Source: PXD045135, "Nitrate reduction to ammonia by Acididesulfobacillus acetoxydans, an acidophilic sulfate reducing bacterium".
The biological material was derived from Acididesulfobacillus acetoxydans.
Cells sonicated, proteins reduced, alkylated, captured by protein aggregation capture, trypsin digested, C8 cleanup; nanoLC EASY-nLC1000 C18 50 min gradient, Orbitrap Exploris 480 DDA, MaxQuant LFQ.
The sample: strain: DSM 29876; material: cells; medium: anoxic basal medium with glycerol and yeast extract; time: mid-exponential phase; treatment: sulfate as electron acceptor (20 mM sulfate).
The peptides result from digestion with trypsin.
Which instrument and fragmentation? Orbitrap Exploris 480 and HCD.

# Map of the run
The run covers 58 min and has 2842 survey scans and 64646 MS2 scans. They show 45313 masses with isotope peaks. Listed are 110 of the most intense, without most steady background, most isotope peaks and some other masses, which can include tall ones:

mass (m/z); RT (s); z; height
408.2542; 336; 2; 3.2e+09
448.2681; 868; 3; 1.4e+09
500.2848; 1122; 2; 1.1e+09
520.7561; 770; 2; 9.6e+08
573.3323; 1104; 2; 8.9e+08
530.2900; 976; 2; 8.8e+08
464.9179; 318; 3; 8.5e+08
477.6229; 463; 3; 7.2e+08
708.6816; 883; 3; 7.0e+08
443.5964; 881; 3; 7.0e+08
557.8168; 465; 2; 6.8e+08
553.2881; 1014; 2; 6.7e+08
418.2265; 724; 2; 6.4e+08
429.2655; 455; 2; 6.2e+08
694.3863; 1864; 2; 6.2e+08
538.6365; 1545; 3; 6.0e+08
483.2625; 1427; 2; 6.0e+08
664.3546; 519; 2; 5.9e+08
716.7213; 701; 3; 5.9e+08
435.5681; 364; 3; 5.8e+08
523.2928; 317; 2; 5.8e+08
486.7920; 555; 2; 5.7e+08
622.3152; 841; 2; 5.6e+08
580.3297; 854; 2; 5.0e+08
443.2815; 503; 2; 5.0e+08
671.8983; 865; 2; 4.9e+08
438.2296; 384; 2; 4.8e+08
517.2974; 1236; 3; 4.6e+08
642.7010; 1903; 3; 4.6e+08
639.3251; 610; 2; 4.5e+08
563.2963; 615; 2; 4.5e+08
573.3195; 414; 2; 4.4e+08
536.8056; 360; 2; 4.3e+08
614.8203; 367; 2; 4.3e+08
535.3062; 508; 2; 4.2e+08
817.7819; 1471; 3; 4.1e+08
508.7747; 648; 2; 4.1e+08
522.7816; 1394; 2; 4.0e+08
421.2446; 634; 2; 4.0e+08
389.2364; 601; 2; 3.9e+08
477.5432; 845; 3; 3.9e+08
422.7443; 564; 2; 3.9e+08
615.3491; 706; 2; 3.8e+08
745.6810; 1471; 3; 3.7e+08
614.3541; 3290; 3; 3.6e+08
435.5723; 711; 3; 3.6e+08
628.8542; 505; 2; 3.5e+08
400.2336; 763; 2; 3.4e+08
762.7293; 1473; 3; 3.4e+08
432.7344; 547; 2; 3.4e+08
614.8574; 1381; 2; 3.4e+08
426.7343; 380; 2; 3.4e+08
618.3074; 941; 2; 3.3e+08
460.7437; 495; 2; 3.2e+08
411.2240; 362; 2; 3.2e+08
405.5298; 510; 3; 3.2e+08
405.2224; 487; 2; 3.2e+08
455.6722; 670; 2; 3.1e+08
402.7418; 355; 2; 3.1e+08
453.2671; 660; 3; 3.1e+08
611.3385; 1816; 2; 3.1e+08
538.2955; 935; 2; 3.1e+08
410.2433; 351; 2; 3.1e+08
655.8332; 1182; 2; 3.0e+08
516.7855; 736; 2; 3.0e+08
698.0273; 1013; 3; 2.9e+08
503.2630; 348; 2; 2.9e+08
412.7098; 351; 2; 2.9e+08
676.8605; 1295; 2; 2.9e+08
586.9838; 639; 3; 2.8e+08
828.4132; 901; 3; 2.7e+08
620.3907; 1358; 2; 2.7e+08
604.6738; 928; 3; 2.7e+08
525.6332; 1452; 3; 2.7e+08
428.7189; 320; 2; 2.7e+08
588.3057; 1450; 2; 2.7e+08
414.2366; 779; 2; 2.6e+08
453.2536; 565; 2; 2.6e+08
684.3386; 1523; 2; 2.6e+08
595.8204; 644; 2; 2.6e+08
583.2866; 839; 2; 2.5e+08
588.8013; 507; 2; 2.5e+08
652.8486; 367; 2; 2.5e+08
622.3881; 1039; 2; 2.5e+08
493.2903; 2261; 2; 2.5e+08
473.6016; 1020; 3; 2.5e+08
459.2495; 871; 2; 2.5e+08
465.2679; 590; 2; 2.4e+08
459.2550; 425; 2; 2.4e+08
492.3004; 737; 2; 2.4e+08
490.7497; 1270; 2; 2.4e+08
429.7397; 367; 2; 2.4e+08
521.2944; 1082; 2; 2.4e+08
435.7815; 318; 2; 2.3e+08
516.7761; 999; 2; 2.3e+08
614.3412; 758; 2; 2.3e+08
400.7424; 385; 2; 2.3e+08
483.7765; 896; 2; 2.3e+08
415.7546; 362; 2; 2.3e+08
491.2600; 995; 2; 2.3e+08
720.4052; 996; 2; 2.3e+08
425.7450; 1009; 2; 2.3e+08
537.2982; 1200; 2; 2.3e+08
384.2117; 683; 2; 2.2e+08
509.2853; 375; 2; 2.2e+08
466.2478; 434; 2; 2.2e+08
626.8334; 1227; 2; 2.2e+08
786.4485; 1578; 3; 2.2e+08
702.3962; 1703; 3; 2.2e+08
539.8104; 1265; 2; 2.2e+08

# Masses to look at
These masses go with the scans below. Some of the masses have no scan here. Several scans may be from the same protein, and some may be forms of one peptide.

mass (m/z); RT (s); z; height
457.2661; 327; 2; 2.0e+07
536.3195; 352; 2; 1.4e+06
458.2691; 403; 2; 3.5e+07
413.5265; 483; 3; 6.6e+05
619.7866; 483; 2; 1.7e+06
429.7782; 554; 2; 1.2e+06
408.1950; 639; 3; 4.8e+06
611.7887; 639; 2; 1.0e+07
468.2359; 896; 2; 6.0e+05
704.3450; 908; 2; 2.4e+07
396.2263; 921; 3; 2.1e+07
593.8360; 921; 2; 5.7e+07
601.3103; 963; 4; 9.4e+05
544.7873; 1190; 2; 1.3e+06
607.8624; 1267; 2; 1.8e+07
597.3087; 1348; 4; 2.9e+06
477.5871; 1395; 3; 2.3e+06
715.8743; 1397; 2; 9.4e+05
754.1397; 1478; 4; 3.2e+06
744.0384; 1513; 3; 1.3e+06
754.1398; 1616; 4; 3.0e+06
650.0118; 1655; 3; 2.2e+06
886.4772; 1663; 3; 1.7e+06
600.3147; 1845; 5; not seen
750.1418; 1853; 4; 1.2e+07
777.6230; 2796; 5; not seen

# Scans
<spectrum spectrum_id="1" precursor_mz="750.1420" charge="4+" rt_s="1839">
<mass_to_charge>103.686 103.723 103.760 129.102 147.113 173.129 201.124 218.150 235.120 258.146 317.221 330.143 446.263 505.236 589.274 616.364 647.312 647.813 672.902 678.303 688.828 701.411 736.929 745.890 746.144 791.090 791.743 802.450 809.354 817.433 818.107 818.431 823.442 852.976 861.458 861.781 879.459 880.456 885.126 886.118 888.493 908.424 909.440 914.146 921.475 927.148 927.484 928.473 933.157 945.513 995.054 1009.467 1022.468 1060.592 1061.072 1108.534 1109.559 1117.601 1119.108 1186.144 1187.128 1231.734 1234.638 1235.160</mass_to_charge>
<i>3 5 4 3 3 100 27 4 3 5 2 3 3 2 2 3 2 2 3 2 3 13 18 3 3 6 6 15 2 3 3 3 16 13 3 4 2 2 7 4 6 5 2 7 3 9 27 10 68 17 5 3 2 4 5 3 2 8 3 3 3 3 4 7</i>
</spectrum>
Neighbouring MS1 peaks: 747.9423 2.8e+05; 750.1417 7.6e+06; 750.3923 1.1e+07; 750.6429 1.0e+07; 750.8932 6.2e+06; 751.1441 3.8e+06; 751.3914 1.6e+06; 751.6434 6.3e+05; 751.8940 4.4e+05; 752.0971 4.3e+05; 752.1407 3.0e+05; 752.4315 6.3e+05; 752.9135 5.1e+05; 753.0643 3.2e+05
Ions assigned: 173.13 a2 | 933.16 y27³⁺ | 927.48 b27³⁺ | 201.12 b2 | 736.93 y14²⁺ | 945.51 y18²⁺ | 823.44 y23³⁺ | 802.45 y7 | 852.98 y16²⁺ | 701.41 y13²⁺ | 1117.60 y21²⁺ | 914.15 y26³⁺ | 885.13 y25³⁺ | 791.09 y22³⁺ | 888.49 y17²⁺ | 258.15 b3 | 995.05 y19²⁺ | 1234.64 y23²⁺ | 218.15 y2 | 1060.59 y20²⁺ | 616.36 y11²⁺ | 1108.53 b11 | 861.46 y24³⁺ | 688.83 b14-H2O²⁺ | 745.89 prec-NH3⁴⁺ | 1186.14 y22²⁺ | 147.11 y1 | 1231.73 y11 | 1009.47 b10 | 129.10 y1-H2O | 330.14 int(GSAN) | 446.26 y4 | 672.90 y12²⁺ | 235.12 int(PH) | 746.14 prec-NH3⁴⁺+i | 505.24 b10²⁺ | 647.81 b13²⁺+i | 647.31 b13²⁺ | 317.22 y3
Proposed sequence: SLGSANPHNMVNATMAGLTSLKRAEEVAK (prob. 99%)
From: Small ribosomal subunit protein uS5 (rpsE, A0A8S0W1Z3)

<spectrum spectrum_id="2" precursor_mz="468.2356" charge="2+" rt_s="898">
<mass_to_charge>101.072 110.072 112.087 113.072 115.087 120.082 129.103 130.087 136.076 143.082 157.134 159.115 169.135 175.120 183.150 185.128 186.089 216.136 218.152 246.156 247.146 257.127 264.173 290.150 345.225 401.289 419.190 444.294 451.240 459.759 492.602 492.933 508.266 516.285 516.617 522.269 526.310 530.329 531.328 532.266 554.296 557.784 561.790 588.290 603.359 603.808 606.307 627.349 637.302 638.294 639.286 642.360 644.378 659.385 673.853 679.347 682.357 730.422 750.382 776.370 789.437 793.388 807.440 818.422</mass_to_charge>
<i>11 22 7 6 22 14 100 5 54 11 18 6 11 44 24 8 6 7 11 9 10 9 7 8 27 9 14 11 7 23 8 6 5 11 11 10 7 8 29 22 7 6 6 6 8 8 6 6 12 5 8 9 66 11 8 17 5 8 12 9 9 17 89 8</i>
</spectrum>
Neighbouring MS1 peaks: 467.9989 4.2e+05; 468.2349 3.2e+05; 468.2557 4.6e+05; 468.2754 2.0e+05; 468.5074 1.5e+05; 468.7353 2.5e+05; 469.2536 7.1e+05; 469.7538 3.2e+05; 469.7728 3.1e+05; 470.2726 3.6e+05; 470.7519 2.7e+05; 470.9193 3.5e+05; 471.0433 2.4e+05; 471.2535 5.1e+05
Ions assigned: 175.12 y1 | 115.09 a2 | 793.39 y6 | 679.35 y5 | 120.08 imm F | 419.19 y3 | 143.08 b2 | 776.37 y6-NH3 | 257.13 b3 | 290.15 y2 | 112.09 imm R-NH3
Proposed sequence: AANFIEDR (prob. 99%)
From: Glutamine--tRNA ligase (glnS, A0A8S0VX68)

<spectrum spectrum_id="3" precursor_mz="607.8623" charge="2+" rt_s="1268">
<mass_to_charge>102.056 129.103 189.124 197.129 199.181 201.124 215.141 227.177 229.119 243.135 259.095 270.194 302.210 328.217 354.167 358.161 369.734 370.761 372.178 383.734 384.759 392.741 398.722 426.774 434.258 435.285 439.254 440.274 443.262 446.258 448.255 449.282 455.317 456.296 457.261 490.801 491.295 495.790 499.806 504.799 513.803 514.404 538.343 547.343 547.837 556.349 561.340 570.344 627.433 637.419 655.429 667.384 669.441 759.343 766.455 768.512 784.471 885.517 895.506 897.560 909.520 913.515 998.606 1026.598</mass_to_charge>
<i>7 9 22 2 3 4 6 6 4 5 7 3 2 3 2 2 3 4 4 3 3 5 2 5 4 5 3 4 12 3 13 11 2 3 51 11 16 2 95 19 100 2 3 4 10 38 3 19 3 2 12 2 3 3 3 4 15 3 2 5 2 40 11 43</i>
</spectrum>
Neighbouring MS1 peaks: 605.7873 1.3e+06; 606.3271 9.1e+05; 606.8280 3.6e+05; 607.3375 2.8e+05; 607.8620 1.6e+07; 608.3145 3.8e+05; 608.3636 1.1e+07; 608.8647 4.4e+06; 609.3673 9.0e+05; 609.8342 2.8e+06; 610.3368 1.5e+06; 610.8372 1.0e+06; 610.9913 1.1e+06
Ions assigned: 513.80 b9²⁺ | 457.26 b8²⁺ | 1026.60 b9 | 913.52 b8 | 189.12 y2 | 504.80 b9-H2O²⁺ | 570.34 b10²⁺ | 784.47 b7 | 448.26 b8-H2O²⁺ | 655.43 b6 | 998.61 a9 | 102.06 imm E | 259.10 int(EE) | 227.18 int(IL) | 215.14 int(EI-CO) | 392.74 b7²⁺ | 243.14 int(EI) | 372.18 int(EEI) | 229.12 int(VE) | 201.12 int(TV) | 199.18 int(IL-CO) | 383.73 b7-H2O²⁺ | 627.43 a6 | 328.22 b6²⁺ | 885.52 a8 | 561.34 b10-H2O²⁺ | 766.46 b7-H2O | 270.19 b2 | 354.17 int(EEI-H2O) | 358.16 int(VEE) | 637.42 b6-H2O | 895.51 b8-H2O | 302.21 y3
Proposed sequence: LRGKTVEEILG (prob. 99%)
From: Small ribosomal subunit protein uS5 (rpsE, A0A8S0W1Z3)

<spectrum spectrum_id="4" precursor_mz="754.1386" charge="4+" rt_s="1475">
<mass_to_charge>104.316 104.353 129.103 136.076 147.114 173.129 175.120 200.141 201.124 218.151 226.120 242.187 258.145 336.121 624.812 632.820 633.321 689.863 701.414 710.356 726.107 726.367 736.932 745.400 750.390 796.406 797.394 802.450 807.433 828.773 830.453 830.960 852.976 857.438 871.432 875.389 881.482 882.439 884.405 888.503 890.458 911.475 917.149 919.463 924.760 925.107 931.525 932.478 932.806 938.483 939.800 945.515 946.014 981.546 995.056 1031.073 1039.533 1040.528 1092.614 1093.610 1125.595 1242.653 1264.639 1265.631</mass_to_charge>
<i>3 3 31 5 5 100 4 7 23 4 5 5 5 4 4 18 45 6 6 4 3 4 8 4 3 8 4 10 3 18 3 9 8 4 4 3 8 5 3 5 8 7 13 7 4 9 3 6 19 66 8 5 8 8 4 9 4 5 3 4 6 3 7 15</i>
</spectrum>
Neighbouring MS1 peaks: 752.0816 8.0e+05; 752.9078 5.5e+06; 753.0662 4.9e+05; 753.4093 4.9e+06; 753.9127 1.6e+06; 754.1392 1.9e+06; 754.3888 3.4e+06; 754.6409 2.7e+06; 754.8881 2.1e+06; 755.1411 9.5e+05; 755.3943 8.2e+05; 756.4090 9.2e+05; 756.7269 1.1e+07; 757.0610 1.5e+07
Against scan 1, this peptide measures about 15.99 Da heavier. The peaks in common include scan 1's y2, y7, y13²⁺, y14²⁺, y16²⁺, y17²⁺, y18²⁺ and y19²⁺. Shifted by that mass, divided by the ion's charge: scan 1's b27³⁺ to 932.81, y21²⁺ to 1125.60, y22³⁺ to 796.41, y23²⁺ to 1242.65, y23³⁺ to 828.77.
Ions assigned: 173.13 a2 | 938.48 y27³⁺ | 129.10 y1-H2O | 201.12 b2 | 932.81 b27³⁺ | 828.77 y23³⁺ | 802.45 y7 | 796.41 y22³⁺ | 852.98 y16²⁺ | 946.01 y18²⁺+i | 736.93 y14²⁺ | 890.46 y25³⁺ | 919.46 y26³⁺ | 200.14 y2-H2O | 701.41 y13²⁺ | 1125.60 y21²⁺ | 945.52 y18²⁺ | 242.19 int(LK) | 258.15 b3 | 888.50 y17²⁺ | 147.11 y1 | 218.15 y2 | 995.06 y19²⁺ | 1242.65 y23²⁺
Proposed sequence: SLGSANPHNM(+15.99)VNATMAGLTSLKRAEEVAK (prob. 99%)
From: Small ribosomal subunit protein uS5 (rpsE, A0A8S0W1Z3)

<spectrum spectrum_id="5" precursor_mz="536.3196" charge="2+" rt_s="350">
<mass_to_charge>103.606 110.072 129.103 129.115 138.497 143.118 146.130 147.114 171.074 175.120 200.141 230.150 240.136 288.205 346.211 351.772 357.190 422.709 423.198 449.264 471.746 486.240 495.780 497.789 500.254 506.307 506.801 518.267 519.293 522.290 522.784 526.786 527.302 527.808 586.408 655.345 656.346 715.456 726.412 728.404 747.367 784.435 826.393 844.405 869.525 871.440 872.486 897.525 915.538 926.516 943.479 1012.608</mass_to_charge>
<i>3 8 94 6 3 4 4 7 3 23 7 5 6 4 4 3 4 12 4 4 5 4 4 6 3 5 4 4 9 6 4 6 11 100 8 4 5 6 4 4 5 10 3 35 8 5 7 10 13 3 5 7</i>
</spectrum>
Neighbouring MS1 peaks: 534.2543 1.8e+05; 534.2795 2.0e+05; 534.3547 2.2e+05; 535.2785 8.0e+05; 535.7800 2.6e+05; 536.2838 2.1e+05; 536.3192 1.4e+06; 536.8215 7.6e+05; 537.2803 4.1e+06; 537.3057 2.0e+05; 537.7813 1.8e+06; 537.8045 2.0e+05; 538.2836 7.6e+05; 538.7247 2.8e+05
Ions assigned: 527.81 prec-NH3²⁺ | 175.12 y1 | 915.54 y8 | 784.44 b7 | 897.53 b8 | 586.41 y5 | 869.53 a8 | 200.14 int(AK) | 129.12 a1 | 715.46 y6 | 656.35 b6 | 357.19 b3 | 449.26 b8²⁺ | 486.24 b4 | 288.21 y2
Proposed sequence: RAEEVAKLR (prob. 99%)
From: Small ribosomal subunit protein uS5 (rpsE, A0A8S0W1Z3)

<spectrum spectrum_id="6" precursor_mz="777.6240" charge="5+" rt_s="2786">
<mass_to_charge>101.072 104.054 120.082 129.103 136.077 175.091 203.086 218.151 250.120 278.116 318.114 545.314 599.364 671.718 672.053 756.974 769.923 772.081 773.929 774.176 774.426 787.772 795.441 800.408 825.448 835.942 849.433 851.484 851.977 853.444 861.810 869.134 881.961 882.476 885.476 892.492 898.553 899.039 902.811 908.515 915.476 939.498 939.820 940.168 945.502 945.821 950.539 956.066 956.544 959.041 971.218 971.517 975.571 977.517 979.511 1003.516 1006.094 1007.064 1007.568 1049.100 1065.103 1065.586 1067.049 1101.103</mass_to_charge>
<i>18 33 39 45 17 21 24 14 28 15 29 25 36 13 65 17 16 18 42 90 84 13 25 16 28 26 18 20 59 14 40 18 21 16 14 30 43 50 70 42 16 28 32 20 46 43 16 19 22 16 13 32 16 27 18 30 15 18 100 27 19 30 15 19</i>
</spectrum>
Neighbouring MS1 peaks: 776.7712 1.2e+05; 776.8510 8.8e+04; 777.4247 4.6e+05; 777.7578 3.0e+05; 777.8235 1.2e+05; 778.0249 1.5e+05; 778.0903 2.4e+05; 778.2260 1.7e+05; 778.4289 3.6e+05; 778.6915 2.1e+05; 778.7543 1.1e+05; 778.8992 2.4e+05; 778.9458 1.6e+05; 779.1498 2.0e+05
Ions assigned: no assignments
Proposed sequence: no reliable match

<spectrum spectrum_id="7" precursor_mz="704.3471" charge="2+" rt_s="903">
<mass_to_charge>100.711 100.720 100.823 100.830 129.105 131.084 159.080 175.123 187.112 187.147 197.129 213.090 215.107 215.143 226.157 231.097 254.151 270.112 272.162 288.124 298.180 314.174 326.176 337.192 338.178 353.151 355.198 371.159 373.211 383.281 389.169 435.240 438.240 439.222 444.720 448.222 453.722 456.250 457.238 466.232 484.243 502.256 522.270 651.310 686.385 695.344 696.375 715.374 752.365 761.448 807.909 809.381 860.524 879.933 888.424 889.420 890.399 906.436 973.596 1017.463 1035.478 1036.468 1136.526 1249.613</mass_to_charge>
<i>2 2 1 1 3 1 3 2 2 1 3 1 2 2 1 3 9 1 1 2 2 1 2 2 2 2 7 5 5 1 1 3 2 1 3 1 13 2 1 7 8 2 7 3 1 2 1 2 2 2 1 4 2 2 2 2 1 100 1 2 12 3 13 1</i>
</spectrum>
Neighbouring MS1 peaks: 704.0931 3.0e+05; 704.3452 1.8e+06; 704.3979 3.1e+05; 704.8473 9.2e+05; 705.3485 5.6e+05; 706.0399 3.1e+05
Ions assigned: 906.44 y8 | 453.72 y8²⁺ | 1136.53 y10 | 1035.48 y9 | 254.15 b3-H2O | 484.24 b5-H2O | 522.27 y4 | 355.20 b4-H2O | 373.21 b4 | 809.38 y7 | 651.31 y5 | 231.10 int(TE) | 435.24 y3 | 159.08 b2 | 444.72 y8-H2O²⁺ | 502.26 b5 | 889.42 y8-NH3 | 175.12 y1 | 695.34 prec-H2O²⁺ | 888.42 y8-H2O | 752.37 y6 | 1017.46 y9-H2O | 272.16 b3 | 213.09 int(TE-H2O) | 1249.61 y11 | 131.08 a2
Proposed sequence: GTLTEPGTESPYR (prob. 99%)
From: Glutamine--tRNA ligase (glnS, A0A8S0VX68)

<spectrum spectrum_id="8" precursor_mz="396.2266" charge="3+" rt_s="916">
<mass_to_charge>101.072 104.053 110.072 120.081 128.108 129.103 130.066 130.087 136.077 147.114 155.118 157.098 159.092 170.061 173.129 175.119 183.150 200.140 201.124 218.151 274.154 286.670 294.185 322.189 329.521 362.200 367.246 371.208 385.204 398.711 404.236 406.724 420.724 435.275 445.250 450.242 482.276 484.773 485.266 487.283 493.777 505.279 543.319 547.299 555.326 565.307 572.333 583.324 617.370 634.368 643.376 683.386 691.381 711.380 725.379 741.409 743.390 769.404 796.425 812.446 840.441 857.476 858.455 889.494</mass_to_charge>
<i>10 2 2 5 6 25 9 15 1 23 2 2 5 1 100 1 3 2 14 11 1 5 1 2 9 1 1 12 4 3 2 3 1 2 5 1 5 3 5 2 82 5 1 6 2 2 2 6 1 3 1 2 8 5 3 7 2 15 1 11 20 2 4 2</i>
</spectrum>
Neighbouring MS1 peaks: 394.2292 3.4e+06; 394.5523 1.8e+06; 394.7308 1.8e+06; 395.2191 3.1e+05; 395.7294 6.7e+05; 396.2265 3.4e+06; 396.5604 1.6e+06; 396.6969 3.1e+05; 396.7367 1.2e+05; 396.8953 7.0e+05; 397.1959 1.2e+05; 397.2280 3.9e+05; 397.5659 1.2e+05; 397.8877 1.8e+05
Ions assigned: 173.13 a2 | 493.78 y8²⁺ | 129.10 y1-H2O | 147.11 y1 | 130.09 y1-NH3 | 769.40 int(PLRDTW) | 201.12 b2 | 218.15 y2 | 329.52 y8³⁺ | 583.32 int(PLRDT) | 482.28 int(PLRD) | 445.25 y7²⁺ | 485.27 b8²⁺ | 159.09 imm W | 505.28 y4 | 484.77 y8-H2O²⁺ | 200.14 y2-H2O | 889.49 y7 | 404.24 y3 | 367.25 int(PLR)
Proposed sequence: TVPLRDTWAK (prob. 99%)
From: Glutamine--tRNA ligase (glnS, A0A8S0VX68)

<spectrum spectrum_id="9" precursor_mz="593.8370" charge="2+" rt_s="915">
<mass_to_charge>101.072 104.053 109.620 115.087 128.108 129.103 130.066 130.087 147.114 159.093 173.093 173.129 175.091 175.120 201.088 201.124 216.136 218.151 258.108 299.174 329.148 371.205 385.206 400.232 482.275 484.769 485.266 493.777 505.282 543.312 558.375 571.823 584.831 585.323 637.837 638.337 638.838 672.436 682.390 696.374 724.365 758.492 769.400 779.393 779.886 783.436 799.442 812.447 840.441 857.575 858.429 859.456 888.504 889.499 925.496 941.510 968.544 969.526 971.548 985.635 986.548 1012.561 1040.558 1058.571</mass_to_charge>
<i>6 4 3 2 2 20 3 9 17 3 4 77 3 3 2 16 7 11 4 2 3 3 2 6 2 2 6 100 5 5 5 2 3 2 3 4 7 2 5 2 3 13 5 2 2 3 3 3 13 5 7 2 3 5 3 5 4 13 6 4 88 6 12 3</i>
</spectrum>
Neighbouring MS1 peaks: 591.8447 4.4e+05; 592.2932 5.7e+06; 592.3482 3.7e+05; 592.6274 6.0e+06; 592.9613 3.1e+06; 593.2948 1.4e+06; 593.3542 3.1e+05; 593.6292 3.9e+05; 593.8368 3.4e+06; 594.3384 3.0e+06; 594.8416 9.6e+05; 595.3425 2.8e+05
Same neutral mass as scan 8, at another charge and at about the same time. The peaks in common include scan 8's b2, b8²⁺, y1, y2, y4, y7 and y8²⁺.
Ions assigned: 493.78 y8²⁺ | 986.55 y8 | 173.13 a2 | 129.10 y1-H2O | 147.11 y1 | 201.12 b2 | 969.53 b8 | 1040.56 b9 | 218.15 y2 | 130.09 y1-NH3 | 1012.56 a9 | 485.27 b8²⁺ | 769.40 int(PLRDTW) | 682.39 b6 | 505.28 y4 | 889.50 y7 | 543.31 y9²⁺ | 968.54 y8-H2O | 584.83 prec-H2O²⁺ | 159.09 imm W | 783.44 b7 | 482.28 int(PLRD) | 484.77 y8-H2O²⁺ | 585.32 prec-NH3²⁺
Proposed sequence: TVPLRDTWAK (prob. 99%)
From: Glutamine--tRNA ligase (glnS, A0A8S0VX68)

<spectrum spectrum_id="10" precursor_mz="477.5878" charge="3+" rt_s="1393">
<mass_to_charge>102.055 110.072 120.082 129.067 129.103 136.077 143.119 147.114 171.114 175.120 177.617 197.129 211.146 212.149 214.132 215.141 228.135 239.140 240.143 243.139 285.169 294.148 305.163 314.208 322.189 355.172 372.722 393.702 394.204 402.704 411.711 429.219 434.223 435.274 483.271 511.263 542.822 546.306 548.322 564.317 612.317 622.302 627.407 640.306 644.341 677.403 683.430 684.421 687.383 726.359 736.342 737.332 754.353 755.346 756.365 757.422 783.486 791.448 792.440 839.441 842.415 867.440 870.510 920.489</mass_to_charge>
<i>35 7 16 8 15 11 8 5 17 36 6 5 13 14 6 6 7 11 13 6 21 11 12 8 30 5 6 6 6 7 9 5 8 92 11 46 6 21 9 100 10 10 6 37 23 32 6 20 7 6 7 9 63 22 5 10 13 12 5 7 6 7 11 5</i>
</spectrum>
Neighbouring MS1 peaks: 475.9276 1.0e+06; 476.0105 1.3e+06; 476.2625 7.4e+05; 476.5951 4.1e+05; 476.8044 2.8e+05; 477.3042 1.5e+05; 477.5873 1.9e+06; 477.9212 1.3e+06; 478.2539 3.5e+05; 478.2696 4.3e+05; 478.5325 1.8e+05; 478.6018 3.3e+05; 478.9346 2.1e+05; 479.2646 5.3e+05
Ions assigned: 564.32 y4 | 435.27 y3 | 754.35 b7 | 511.26 b5 | 640.31 b6 | 175.12 y1 | 102.06 imm E | 677.40 y5 | 322.19 y2 | 546.31 y4-H2O | 285.17 b3 | 120.08 imm F | 791.45 y6 | 305.16 y2-NH3 | 483.27 a5 | 612.32 a6 | 622.30 b6-H2O | 737.33 b7-NH3 | 434.22 b8²⁺ | 228.14 int(NL) | 736.34 b7-H2O | 839.44 a8 | 867.44 b8 | 214.13 b2 | 726.36 a7 | 920.49 y7
Proposed sequence: GRAPEENLELFR (prob. 99%)
From: Glutamine--tRNA ligase (glnS, A0A8S0VX68)

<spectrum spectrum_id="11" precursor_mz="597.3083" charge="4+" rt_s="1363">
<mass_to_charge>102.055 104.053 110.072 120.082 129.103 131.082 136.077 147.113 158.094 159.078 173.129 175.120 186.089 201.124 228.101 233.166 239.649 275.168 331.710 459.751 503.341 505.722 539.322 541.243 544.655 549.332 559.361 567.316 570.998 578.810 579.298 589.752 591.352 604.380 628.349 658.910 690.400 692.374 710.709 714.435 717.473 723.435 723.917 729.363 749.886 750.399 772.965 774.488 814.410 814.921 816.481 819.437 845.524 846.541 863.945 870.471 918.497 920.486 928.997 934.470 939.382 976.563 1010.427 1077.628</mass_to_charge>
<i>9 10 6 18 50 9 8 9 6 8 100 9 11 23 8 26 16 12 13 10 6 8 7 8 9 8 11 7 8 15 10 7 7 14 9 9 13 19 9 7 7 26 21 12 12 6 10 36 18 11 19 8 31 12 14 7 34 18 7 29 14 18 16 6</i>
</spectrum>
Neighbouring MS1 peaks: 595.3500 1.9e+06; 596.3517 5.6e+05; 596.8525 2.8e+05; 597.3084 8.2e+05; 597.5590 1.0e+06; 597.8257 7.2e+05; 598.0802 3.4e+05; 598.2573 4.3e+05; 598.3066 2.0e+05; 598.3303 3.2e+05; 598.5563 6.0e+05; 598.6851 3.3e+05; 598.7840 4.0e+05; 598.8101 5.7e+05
Ions assigned: 173.13 a2 | 774.49 y7 | 845.52 y8 | 201.12 b2 | 976.56 y9 | 604.38 y5 | 729.36 y21³⁺ | 104.05 imm M | 175.12 y1 | 717.47 y6 | 110.07 imm H | 158.09 y1-NH3
Proposed sequence: SLGSANPHNM(+15.99)VNATMAGLTSLKR (prob. 85%)
From: Small ribosomal subunit protein uS5 (rpsE, A0A8S0W1Z3)

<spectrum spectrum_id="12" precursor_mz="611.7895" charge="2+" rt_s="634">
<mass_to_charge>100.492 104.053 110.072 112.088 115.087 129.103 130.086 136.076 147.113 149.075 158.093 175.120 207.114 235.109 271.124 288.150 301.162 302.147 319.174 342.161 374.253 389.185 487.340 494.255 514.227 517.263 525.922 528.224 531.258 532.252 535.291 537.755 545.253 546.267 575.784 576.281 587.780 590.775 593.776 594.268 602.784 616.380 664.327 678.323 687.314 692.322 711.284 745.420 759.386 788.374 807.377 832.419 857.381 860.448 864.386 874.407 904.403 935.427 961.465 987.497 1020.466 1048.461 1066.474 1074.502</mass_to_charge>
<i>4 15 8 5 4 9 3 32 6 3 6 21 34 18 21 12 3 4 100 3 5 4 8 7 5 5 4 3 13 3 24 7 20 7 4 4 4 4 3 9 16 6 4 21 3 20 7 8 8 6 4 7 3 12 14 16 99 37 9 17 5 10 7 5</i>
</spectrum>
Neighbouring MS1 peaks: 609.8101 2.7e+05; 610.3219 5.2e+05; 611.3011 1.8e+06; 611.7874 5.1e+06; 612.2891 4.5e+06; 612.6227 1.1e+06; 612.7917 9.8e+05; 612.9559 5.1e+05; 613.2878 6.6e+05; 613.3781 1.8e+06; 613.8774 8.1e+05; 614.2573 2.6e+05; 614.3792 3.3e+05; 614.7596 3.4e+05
Ions assigned: 319.17 y3 | 904.40 b8 | 935.43 y9 | 271.12 b2-NH3 | 175.12 y1 | 678.32 y6 | 545.25 b5 | 692.32 b6 | 602.78 prec-H2O²⁺ | 104.05 imm M | 864.39 y8 | 531.26 y5 | 288.15 b2 | 1048.46 b10 | 537.76 y10-NH3²⁺ | 546.27 y10²⁺ | 158.09 y1-NH3 | 514.23 y5-NH3 | 1020.47 a10 | 112.09 imm R-NH3 | 1074.50 y10-NH3 | 664.33 a6 | 302.15 y3-NH3 | 528.22 b5-NH3 | 301.16 y3-H2O | 342.16 b3-NH3
Proposed sequence: MRAGEFPDGSR (prob. 99%)
From: Glutamine--tRNA ligase (glnS, A0A8S0VX68)
Probably co-isolated: AYLDSHPYQK (2+, m/z 611.30): 147.11 y1 | 235.11 b2 | 535.29 y4 | 687.31 b6 | 759.39 y6 | 874.41 y7 | 987.50 y8

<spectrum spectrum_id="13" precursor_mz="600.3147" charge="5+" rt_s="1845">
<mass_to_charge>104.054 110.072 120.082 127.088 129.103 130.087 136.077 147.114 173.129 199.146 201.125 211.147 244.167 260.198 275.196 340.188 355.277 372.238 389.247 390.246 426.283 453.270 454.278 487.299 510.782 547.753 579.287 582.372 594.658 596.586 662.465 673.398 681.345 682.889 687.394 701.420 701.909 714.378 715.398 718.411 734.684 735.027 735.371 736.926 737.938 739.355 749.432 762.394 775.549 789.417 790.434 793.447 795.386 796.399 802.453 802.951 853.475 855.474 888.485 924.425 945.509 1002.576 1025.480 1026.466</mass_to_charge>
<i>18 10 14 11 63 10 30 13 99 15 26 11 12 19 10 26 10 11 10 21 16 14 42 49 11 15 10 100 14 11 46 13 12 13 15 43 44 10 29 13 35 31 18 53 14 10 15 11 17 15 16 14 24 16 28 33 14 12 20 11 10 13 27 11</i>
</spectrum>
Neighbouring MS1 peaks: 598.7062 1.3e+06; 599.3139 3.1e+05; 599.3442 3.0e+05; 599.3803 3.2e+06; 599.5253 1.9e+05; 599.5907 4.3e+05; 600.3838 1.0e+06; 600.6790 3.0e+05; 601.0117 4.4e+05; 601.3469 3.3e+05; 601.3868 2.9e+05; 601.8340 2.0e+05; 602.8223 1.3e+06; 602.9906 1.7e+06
The same neutral mass as scan 1, at another charge and at about the same time. The peaks in common include scan 1's b2, y1, y7, y13²⁺, y14²⁺, y17²⁺ and y18²⁺.
Ions assigned: 173.13 a2 | 129.10 y1-H2O | 736.93 y14²⁺ | 701.42 y13²⁺ | 802.45 y7 | 1025.48 b21-H2O²⁺ | 201.13 b2 | 888.49 y17²⁺ | 104.05 imm M | 793.45 y15-H2O²⁺ | 147.11 y1 | 945.51 y18²⁺ | 110.07 imm H | 130.09 y1-NH3
Proposed sequence: SLGSANPHNMVNATMAGLTSLKRAEEVAK (prob. 90%)
From: Small ribosomal subunit protein uS5 (rpsE, A0A8S0W1Z3)

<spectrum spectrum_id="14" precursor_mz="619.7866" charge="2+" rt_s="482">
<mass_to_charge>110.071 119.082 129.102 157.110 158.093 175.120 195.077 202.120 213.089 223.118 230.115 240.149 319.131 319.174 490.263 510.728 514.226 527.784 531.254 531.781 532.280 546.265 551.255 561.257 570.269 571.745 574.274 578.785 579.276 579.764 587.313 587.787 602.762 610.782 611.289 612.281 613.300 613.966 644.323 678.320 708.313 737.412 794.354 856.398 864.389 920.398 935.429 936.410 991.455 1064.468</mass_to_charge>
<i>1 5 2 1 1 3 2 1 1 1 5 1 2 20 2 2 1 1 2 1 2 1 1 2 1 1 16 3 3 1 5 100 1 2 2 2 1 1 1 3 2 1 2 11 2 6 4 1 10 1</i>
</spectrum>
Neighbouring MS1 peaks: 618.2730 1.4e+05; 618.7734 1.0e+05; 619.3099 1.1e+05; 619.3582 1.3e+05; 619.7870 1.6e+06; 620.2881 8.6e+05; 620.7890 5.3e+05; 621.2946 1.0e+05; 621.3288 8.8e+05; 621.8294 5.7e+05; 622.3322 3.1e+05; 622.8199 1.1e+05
Against scan 12, the neutral mass is about 15.99 Da heavier. Shared peaks include that scan's y1, y3, y5, y6, y8, y9 and y10²⁺. Shifted by that mass: that scan's b6 to 708.31, b8 to 920.40.
Ions assigned: 587.79 prec-CH4SO²⁺ | 319.17 y3 | 856.40 b8-CH4SO | 920.40 b8 | 935.43 y9 | 175.12 y1 | 678.32 y6 | 611.29 prec-H2O²⁺+i | 610.78 prec-H2O²⁺ | 864.39 y8 | 708.31 b6 | 531.25 y5 | 546.27 y10²⁺ | 158.09 y1-NH3 | 644.32 b6-CH4SO | 514.23 y5-NH3 | 157.11 y1-H2O
Proposed sequence: M(+15.99)RAGEFPDGSR (prob. 99%)
From: Glutamine--tRNA ligase (glnS, A0A8S0VX68)

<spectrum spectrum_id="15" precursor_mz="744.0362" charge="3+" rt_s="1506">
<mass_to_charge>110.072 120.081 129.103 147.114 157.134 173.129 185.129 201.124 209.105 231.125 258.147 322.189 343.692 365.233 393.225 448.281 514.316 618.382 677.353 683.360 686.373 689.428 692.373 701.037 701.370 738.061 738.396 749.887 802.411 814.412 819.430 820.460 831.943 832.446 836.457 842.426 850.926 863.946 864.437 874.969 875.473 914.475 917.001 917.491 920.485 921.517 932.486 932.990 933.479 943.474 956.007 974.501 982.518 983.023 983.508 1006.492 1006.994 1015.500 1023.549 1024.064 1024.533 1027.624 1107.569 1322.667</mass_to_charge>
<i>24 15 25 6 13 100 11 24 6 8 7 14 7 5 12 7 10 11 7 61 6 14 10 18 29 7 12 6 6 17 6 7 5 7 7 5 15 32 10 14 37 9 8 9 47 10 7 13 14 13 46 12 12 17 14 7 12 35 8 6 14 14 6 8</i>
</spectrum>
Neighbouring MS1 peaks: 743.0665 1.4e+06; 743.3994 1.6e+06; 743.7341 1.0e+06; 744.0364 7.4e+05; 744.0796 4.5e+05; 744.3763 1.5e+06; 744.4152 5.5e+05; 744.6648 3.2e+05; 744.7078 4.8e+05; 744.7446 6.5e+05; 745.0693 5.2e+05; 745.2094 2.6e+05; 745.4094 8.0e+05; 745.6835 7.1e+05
Compared with scan 11, this peptide measures about 156.12 Da lighter. Shared peaks include that scan's b2. Moved by the same mass: that scan's y7 to 618.38 (y6 here), y9 to 820.46 (y8 here).
Ions assigned: 173.13 a2 | 1015.50 y20²⁺ | 129.10 y1-H2O | 110.07 imm H | 201.12 b2 | 850.93 y16²⁺ | 689.43 y7 | 983.51 y20-CH4SO²⁺ | 943.47 y18²⁺ | 1006.99 y20-NH3²⁺ | 618.38 y6 | 921.52 y9 | 448.28 y4 | 258.15 b3 | 820.46 y8 | 1006.49 y20-H2O²⁺ | 802.41 y15²⁺ | 147.11 y1 | 842.43 y16-NH3²⁺
Proposed sequence: SLGSANPHNM(+15.99)VNATMAGLTSLK (prob. 85%)
From: Small ribosomal subunit protein uS5 (rpsE, A0A8S0W1Z3)

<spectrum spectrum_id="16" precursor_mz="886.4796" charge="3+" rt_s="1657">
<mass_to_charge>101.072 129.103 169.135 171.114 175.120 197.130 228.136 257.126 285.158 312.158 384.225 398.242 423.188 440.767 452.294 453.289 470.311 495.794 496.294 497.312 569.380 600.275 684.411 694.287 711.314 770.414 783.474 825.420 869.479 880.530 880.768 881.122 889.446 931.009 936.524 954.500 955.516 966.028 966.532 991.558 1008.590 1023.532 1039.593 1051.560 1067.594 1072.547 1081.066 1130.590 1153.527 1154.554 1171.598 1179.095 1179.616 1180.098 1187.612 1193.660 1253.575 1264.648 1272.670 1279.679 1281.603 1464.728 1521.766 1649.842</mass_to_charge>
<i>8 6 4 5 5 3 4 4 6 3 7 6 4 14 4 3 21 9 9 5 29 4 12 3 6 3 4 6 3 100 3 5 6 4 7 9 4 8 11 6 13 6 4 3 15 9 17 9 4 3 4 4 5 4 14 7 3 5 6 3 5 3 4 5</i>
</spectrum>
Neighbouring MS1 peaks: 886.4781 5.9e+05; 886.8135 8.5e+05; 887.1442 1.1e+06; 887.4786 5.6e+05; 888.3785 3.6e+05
Ions assigned: 880.53 y8 | 569.38 y5 | 470.31 y4 | 1081.07 y20²⁺ | 1067.59 b10 | 440.77 y8²⁺ | 1187.61 y22²⁺ | 1008.59 y9 | 684.41 y6 | 966.53 y18²⁺+i | 1130.59 y21²⁺ | 1072.55 y20-NH3²⁺ | 954.50 b9 | 496.29 y9-H2O²⁺+i | 495.79 y9-H2O²⁺ | 101.07 imm Q | 966.03 y18²⁺ | 384.23 int(GINV) | 1193.66 y11 | 398.24 b4 | 825.42 b16²⁺ | 285.16 int(GIN) | 889.45 b17²⁺ | 1272.67 y24²⁺ | 1023.53 y19²⁺ | 991.56 y9-NH3 | 1649.84 b16 | 175.12 y1 | 497.31 b5 | 171.11 b2 | 169.14 int(PV-CO) | 783.47 y7 | 1039.59 a10 | 228.14 int(IN) | 257.13 int(QQ) | 1521.77 b15 | 1179.10 y22-NH3²⁺ | 312.16 int(PVD) | 453.29 y4-NH3 | 1464.73 b14 | 1279.68 b12 | 197.13 int(PV)
Proposed sequence: IGINVDDARIPDNAGQQPVDVPVVR (prob. 99%)
From: Pyrrolidone-carboxylate peptidase (pcp, A0A8S0WKR0)

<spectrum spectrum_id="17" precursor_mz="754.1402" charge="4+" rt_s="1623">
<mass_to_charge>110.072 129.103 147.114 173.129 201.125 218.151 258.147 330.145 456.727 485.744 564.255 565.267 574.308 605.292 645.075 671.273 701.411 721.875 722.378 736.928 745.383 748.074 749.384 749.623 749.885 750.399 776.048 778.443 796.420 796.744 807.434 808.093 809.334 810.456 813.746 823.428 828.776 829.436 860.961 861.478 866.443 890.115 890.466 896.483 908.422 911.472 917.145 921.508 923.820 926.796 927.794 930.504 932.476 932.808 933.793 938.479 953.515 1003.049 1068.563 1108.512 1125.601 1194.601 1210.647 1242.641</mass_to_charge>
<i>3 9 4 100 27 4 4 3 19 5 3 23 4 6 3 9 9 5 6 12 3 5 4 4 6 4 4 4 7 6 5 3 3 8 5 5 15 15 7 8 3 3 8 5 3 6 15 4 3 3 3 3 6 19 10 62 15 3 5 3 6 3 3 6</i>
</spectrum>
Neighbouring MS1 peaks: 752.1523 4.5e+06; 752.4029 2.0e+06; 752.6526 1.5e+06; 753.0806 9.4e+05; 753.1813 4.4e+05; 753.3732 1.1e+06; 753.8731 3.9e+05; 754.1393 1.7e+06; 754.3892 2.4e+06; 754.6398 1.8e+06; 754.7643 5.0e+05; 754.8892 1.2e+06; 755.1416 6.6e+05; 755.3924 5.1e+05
The same precursor as scan 4, but 2 min later. A modification may sit on another residue here, which would move the fragments between the two sites. Recurring here: scan 4's y13²⁺, y14²⁺, y21²⁺, y22³⁺, y23²⁺, y23³⁺, y25³⁺ and y27³⁺.
Ions assigned: 173.13 a2 | 938.48 y27³⁺ | 201.13 b2 | 932.81 b27³⁺ | 828.78 y23³⁺ | 953.52 y18²⁺ | 736.93 y14²⁺ | 701.41 y13²⁺ | 129.10 y1-H2O | 810.46 y15²⁺ | 890.47 y25³⁺ | 860.96 y16²⁺ | 796.42 y22³⁺ | 749.89 prec-NH3⁴⁺ | 1125.60 y21²⁺ | 1242.64 y23²⁺ | 1068.56 y20²⁺ | 896.48 y17²⁺ | 813.75 b24³⁺ | 574.31 y16³⁺ | 218.15 y2 | 147.11 y1 | 921.51 y18-CH4SO²⁺ | 258.15 b3 | 778.44 y15-CH4SO²⁺ | 749.62 prec-H2O⁴⁺ | 1003.05 y19²⁺ | 1210.65 y23-CH4SO²⁺ | 110.07 imm H | 330.15 int(GSAN) | 1108.51 b11
Proposed sequence: SLGSANPHNMVNATM(+15.99)AGLTSLKRAEEVAK (prob. 99%)
From: Small ribosomal subunit protein uS5 (rpsE, A0A8S0W1Z3)

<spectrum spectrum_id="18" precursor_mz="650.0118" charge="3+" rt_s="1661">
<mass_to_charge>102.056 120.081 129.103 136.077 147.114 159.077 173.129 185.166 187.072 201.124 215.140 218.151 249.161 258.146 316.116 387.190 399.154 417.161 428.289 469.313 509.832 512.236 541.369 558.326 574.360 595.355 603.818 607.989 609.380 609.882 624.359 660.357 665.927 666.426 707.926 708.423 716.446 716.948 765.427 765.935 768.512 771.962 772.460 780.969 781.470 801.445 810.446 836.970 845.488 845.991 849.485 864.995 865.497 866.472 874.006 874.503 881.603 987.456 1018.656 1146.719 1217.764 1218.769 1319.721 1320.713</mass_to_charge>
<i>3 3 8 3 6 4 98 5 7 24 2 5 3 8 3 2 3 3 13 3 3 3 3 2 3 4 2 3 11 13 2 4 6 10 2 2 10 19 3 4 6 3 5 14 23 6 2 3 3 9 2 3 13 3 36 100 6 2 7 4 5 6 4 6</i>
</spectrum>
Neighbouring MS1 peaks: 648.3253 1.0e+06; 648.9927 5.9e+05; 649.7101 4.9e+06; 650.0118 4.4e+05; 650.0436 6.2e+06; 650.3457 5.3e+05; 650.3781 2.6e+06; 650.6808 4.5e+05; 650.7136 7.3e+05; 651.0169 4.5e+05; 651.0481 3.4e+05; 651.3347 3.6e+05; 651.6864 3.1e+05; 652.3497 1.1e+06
Ions assigned: 129.10 y1-H2O | 147.11 y1 | 185.17 a2 | 136.08 imm Y | 102.06 imm E | 120.08 imm F | 469.31 y4
Proposed sequence: VLYIEQDDFLENPPKK (prob. 60%)
From: Glutamine--tRNA ligase (glnS, A0A8S0VX68), if the peptide is right
Probably co-isolated: SLGEETIAQHLARIPLAK (3+, m/z 649.71): 201.12 b2 | 218.15 y2 | 258.15 b3 | 387.19 b4 | 428.29 y4 | 541.37 y5 | 768.51 y7 | 1018.66 y9

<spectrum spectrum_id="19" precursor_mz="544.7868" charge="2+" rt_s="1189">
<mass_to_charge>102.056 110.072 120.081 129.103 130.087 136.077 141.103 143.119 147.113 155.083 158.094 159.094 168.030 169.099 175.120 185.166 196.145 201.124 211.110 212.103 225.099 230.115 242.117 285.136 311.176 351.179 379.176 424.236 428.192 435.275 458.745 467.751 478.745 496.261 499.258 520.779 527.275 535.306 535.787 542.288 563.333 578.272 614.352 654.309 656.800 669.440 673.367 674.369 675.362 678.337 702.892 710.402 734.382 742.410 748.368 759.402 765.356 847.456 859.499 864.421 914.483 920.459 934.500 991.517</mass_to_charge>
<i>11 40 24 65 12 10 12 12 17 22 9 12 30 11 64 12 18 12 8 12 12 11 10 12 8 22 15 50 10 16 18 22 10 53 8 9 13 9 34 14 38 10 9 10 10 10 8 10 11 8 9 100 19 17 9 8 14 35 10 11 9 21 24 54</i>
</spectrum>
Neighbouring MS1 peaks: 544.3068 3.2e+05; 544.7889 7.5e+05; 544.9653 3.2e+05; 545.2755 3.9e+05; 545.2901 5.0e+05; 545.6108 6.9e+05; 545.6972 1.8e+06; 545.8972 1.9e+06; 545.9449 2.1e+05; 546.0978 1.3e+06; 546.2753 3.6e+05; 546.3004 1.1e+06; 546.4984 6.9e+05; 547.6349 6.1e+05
Ions assigned: 710.40 y5 | 175.12 y1 | 991.52 y8 | 496.26 y8²⁺ | 424.24 y6²⁺ | 110.07 imm H | 563.33 y4 | 847.46 y6 | 535.79 prec-H2O²⁺ | 934.50 y7 | 120.08 imm F | 155.08 b2 | 351.18 a4 | 467.75 y7²⁺ | 458.75 y7-H2O²⁺ | 435.28 y3 | 379.18 b4 | 285.14 int(HF) | 225.10 int(SH) | 242.12 b3 | 654.31 b6 | 158.09 y1-NH3
Proposed sequence: PGSHFQFLR (prob. 99%)
From: Glutamine--tRNA ligase (glnS, A0A8S0VX68)

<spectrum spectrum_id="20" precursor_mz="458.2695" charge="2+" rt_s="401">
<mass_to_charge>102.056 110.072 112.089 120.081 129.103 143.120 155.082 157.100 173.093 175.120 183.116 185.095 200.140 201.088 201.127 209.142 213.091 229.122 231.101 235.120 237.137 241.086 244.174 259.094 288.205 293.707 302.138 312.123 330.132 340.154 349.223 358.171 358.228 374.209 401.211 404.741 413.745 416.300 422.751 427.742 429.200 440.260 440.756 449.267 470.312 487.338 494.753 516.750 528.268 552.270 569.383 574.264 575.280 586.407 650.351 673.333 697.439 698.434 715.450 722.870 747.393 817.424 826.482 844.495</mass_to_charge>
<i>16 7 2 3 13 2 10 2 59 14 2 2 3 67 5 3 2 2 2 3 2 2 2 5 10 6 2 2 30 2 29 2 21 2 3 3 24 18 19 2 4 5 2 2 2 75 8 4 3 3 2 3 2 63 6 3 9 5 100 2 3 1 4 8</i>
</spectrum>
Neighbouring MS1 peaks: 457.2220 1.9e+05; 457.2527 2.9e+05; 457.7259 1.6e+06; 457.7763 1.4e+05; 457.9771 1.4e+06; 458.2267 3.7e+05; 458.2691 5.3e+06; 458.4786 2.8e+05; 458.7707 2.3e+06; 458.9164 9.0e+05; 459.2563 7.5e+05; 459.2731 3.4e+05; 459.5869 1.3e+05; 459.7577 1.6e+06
Relative to scan 5, this peptide measures about 156.10 Da lighter. The peaks in common include scan 5's y1, y2, y5 and y6. Moved by the same mass: scan 5's b3 to 201.09 (b2 here), b4 to 330.13 (b3 here).
Ions assigned: 715.45 y6 | 487.34 y4 | 201.09 b2 | 586.41 y5 | 173.09 a2 | 330.13 b3 | 349.22 y6-H2O²⁺ | 413.75 y7-H2O²⁺ | 358.23 y6²⁺ | 422.75 y7²⁺ | 416.30 y3 | 102.06 imm E | 175.12 y1 | 288.21 y2 | 697.44 y6-H2O | 844.50 y7 | 293.71 y5²⁺ | 259.09 int(EE) | 429.20 b4 | 826.48 y7-H2O | 200.14 int(AK) | 229.12 int(EV) | 470.31 y4-NH3 | 244.17 y4²⁺ | 569.38 y5-NH3 | 302.14 a3 | 449.27 prec-H2O²⁺ | 112.09 imm R-NH3 | 312.12 b3-H2O
Proposed sequence: AEEVAKLR (prob. 99%)
From: Small ribosomal subunit protein uS5 (rpsE, A0A8S0W1Z3)

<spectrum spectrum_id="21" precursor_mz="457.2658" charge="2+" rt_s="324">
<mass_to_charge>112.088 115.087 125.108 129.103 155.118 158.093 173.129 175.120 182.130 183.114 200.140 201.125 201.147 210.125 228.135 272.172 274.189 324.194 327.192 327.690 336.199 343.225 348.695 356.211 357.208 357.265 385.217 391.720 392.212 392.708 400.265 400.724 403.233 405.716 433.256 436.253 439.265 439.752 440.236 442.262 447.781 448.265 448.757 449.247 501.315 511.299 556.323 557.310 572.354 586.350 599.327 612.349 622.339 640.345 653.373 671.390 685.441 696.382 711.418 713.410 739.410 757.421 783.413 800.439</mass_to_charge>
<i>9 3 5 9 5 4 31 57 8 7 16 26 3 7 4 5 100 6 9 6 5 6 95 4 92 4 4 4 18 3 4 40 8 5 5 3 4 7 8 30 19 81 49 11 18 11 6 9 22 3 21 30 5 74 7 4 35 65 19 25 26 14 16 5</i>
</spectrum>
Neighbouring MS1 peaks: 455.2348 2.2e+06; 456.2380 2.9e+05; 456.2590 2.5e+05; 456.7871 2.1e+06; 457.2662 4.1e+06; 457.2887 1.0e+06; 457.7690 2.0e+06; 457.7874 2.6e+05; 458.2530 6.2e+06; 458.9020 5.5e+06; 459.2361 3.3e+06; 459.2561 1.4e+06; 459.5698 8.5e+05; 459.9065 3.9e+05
Ions assigned: 274.19 y2 | 348.70 y6-NH3²⁺ | 357.21 y6²⁺ | 448.27 prec-H2O²⁺ | 640.35 b6 | 696.38 y6-NH3 | 175.12 y1 | 448.76 prec-NH3²⁺ | 400.72 y7²⁺ | 173.13 a2 | 612.35 a6 | 739.41 b7 | 201.13 b2 | 713.41 y6 | 599.33 y5-NH3 | 711.42 a7 | 392.21 y7-NH3²⁺ | 783.41 y7-NH3 | 511.30 b5 | 112.09 imm R-NH3 | 403.23 y3 | 183.11 b2-H2O | 800.44 y7 | 622.34 b6-H2O | 385.22 y3-H2O | 158.09 y1-NH3 | 391.72 y7-H2O²⁺
Proposed sequence: LSPGREVR (prob. 98%)
From: Glutamine--tRNA ligase (glnS, A0A8S0VX68)

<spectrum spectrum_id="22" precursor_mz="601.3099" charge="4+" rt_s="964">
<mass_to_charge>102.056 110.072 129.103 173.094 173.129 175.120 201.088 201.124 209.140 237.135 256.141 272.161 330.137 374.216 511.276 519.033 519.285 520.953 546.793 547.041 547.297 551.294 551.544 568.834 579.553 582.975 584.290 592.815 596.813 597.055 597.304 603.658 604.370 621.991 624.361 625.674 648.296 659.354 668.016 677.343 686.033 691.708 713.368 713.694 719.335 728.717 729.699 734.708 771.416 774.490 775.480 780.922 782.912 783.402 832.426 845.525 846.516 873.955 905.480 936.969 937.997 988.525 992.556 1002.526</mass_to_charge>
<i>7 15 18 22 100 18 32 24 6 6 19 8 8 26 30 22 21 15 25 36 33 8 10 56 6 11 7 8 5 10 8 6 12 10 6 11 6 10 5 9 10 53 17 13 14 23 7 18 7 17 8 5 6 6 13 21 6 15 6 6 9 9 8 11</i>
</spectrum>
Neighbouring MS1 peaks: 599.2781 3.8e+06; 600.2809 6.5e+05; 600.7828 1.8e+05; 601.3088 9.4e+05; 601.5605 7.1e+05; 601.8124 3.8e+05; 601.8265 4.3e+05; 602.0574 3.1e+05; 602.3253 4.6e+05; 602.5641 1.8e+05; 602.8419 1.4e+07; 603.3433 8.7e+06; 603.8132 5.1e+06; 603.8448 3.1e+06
Against scan 11, the neutral mass is about 16.01 Da heavier. The peaks in common include scan 11's b2, y1, y5, y7 and y8. Moved by the same mass, divided by the ion's charge: scan 11's y9 to 992.56, y21³⁺ to 734.71.
Ions assigned: 173.13 a2 | 547.30 y10²⁺ | 201.12 b2 | 845.53 y8 | 175.12 y1 | 734.71 y21³⁺ | 774.49 y7 | 110.07 imm H | 604.37 y5 | 597.06 prec-NH3⁴⁺ | 992.56 y9 | 597.30 prec-NH3⁴⁺+i | 272.16 int(GLT) | 936.97 y17²⁺
Proposed sequence: SLGSANPHNM(+15.99)VNATM(+15.99)AGLTSLKR (prob. 90%)
From: Small ribosomal subunit protein uS5 (rpsE, A0A8S0W1Z3)

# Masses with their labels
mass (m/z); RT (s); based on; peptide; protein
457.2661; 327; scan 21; LSPGREVR; glnS
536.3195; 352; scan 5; RAEEVAKLR; rpsE
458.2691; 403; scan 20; AEEVAKLR; rpsE
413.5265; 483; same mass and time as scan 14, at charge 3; M(+15.99)RAGEFPDGSR; glnS
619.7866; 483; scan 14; M(+15.99)RAGEFPDGSR; glnS
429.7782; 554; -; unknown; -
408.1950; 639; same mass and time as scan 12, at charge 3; MRAGEFPDGSR; glnS
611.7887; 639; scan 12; MRAGEFPDGSR; glnS
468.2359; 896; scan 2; AANFIEDR; glnS
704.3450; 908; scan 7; GTLTEPGTESPYR; glnS
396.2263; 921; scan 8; TVPLRDTWAK; glnS
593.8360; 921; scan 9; TVPLRDTWAK; glnS
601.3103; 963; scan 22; SLGSANPHNM(+15.99)VNATM(+15.99)AGLTSLKR; rpsE
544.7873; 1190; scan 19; PGSHFQFLR; glnS
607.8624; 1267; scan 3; LRGKTVEEILG; rpsE
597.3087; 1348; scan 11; SLGSANPHNM(+15.99)VNATMAGLTSLKR; rpsE
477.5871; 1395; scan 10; GRAPEENLELFR; glnS
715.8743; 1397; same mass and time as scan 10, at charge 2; GRAPEENLELFR; glnS
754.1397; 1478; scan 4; SLGSANPHNM(+15.99)VNATMAGLTSLKRAEEVAK; rpsE
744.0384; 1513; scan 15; SLGSANPHNM(+15.99)VNATMAGLTSLK; rpsE
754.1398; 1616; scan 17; SLGSANPHNMVNATM(+15.99)AGLTSLKRAEEVAK; rpsE
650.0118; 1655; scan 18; VLYIEQDDFLENPPKK (uncertain); glnS, if the peptide is right
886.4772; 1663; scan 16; IGINVDDARIPDNAGQQPVDVPVVR; pcp
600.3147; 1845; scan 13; SLGSANPHNMVNATMAGLTSLKRAEEVAK; rpsE
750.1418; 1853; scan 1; SLGSANPHNMVNATMAGLTSLKRAEEVAK; rpsE
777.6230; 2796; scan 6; unknown; -

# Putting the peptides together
- Scans 1, 3, 4, 5, 11, 13, 15, 17, 20 and 22: 6 peptides of Small ribosomal subunit protein uS5 (rpsE, A0A8S0W1Z3). These scans cover residues 127-166 of its 166 residues.
- Scans 2, 7, 8, 9, 10, 12, 14, 19 and 21: 7 peptides of Glutamine--tRNA ligase (glnS, A0A8S0VX68). These scans cover residues 16-23, 144-168, 170-180, 414-421, 528-536 and 557-566 of its 573 residues. Scan 18 may belong here too.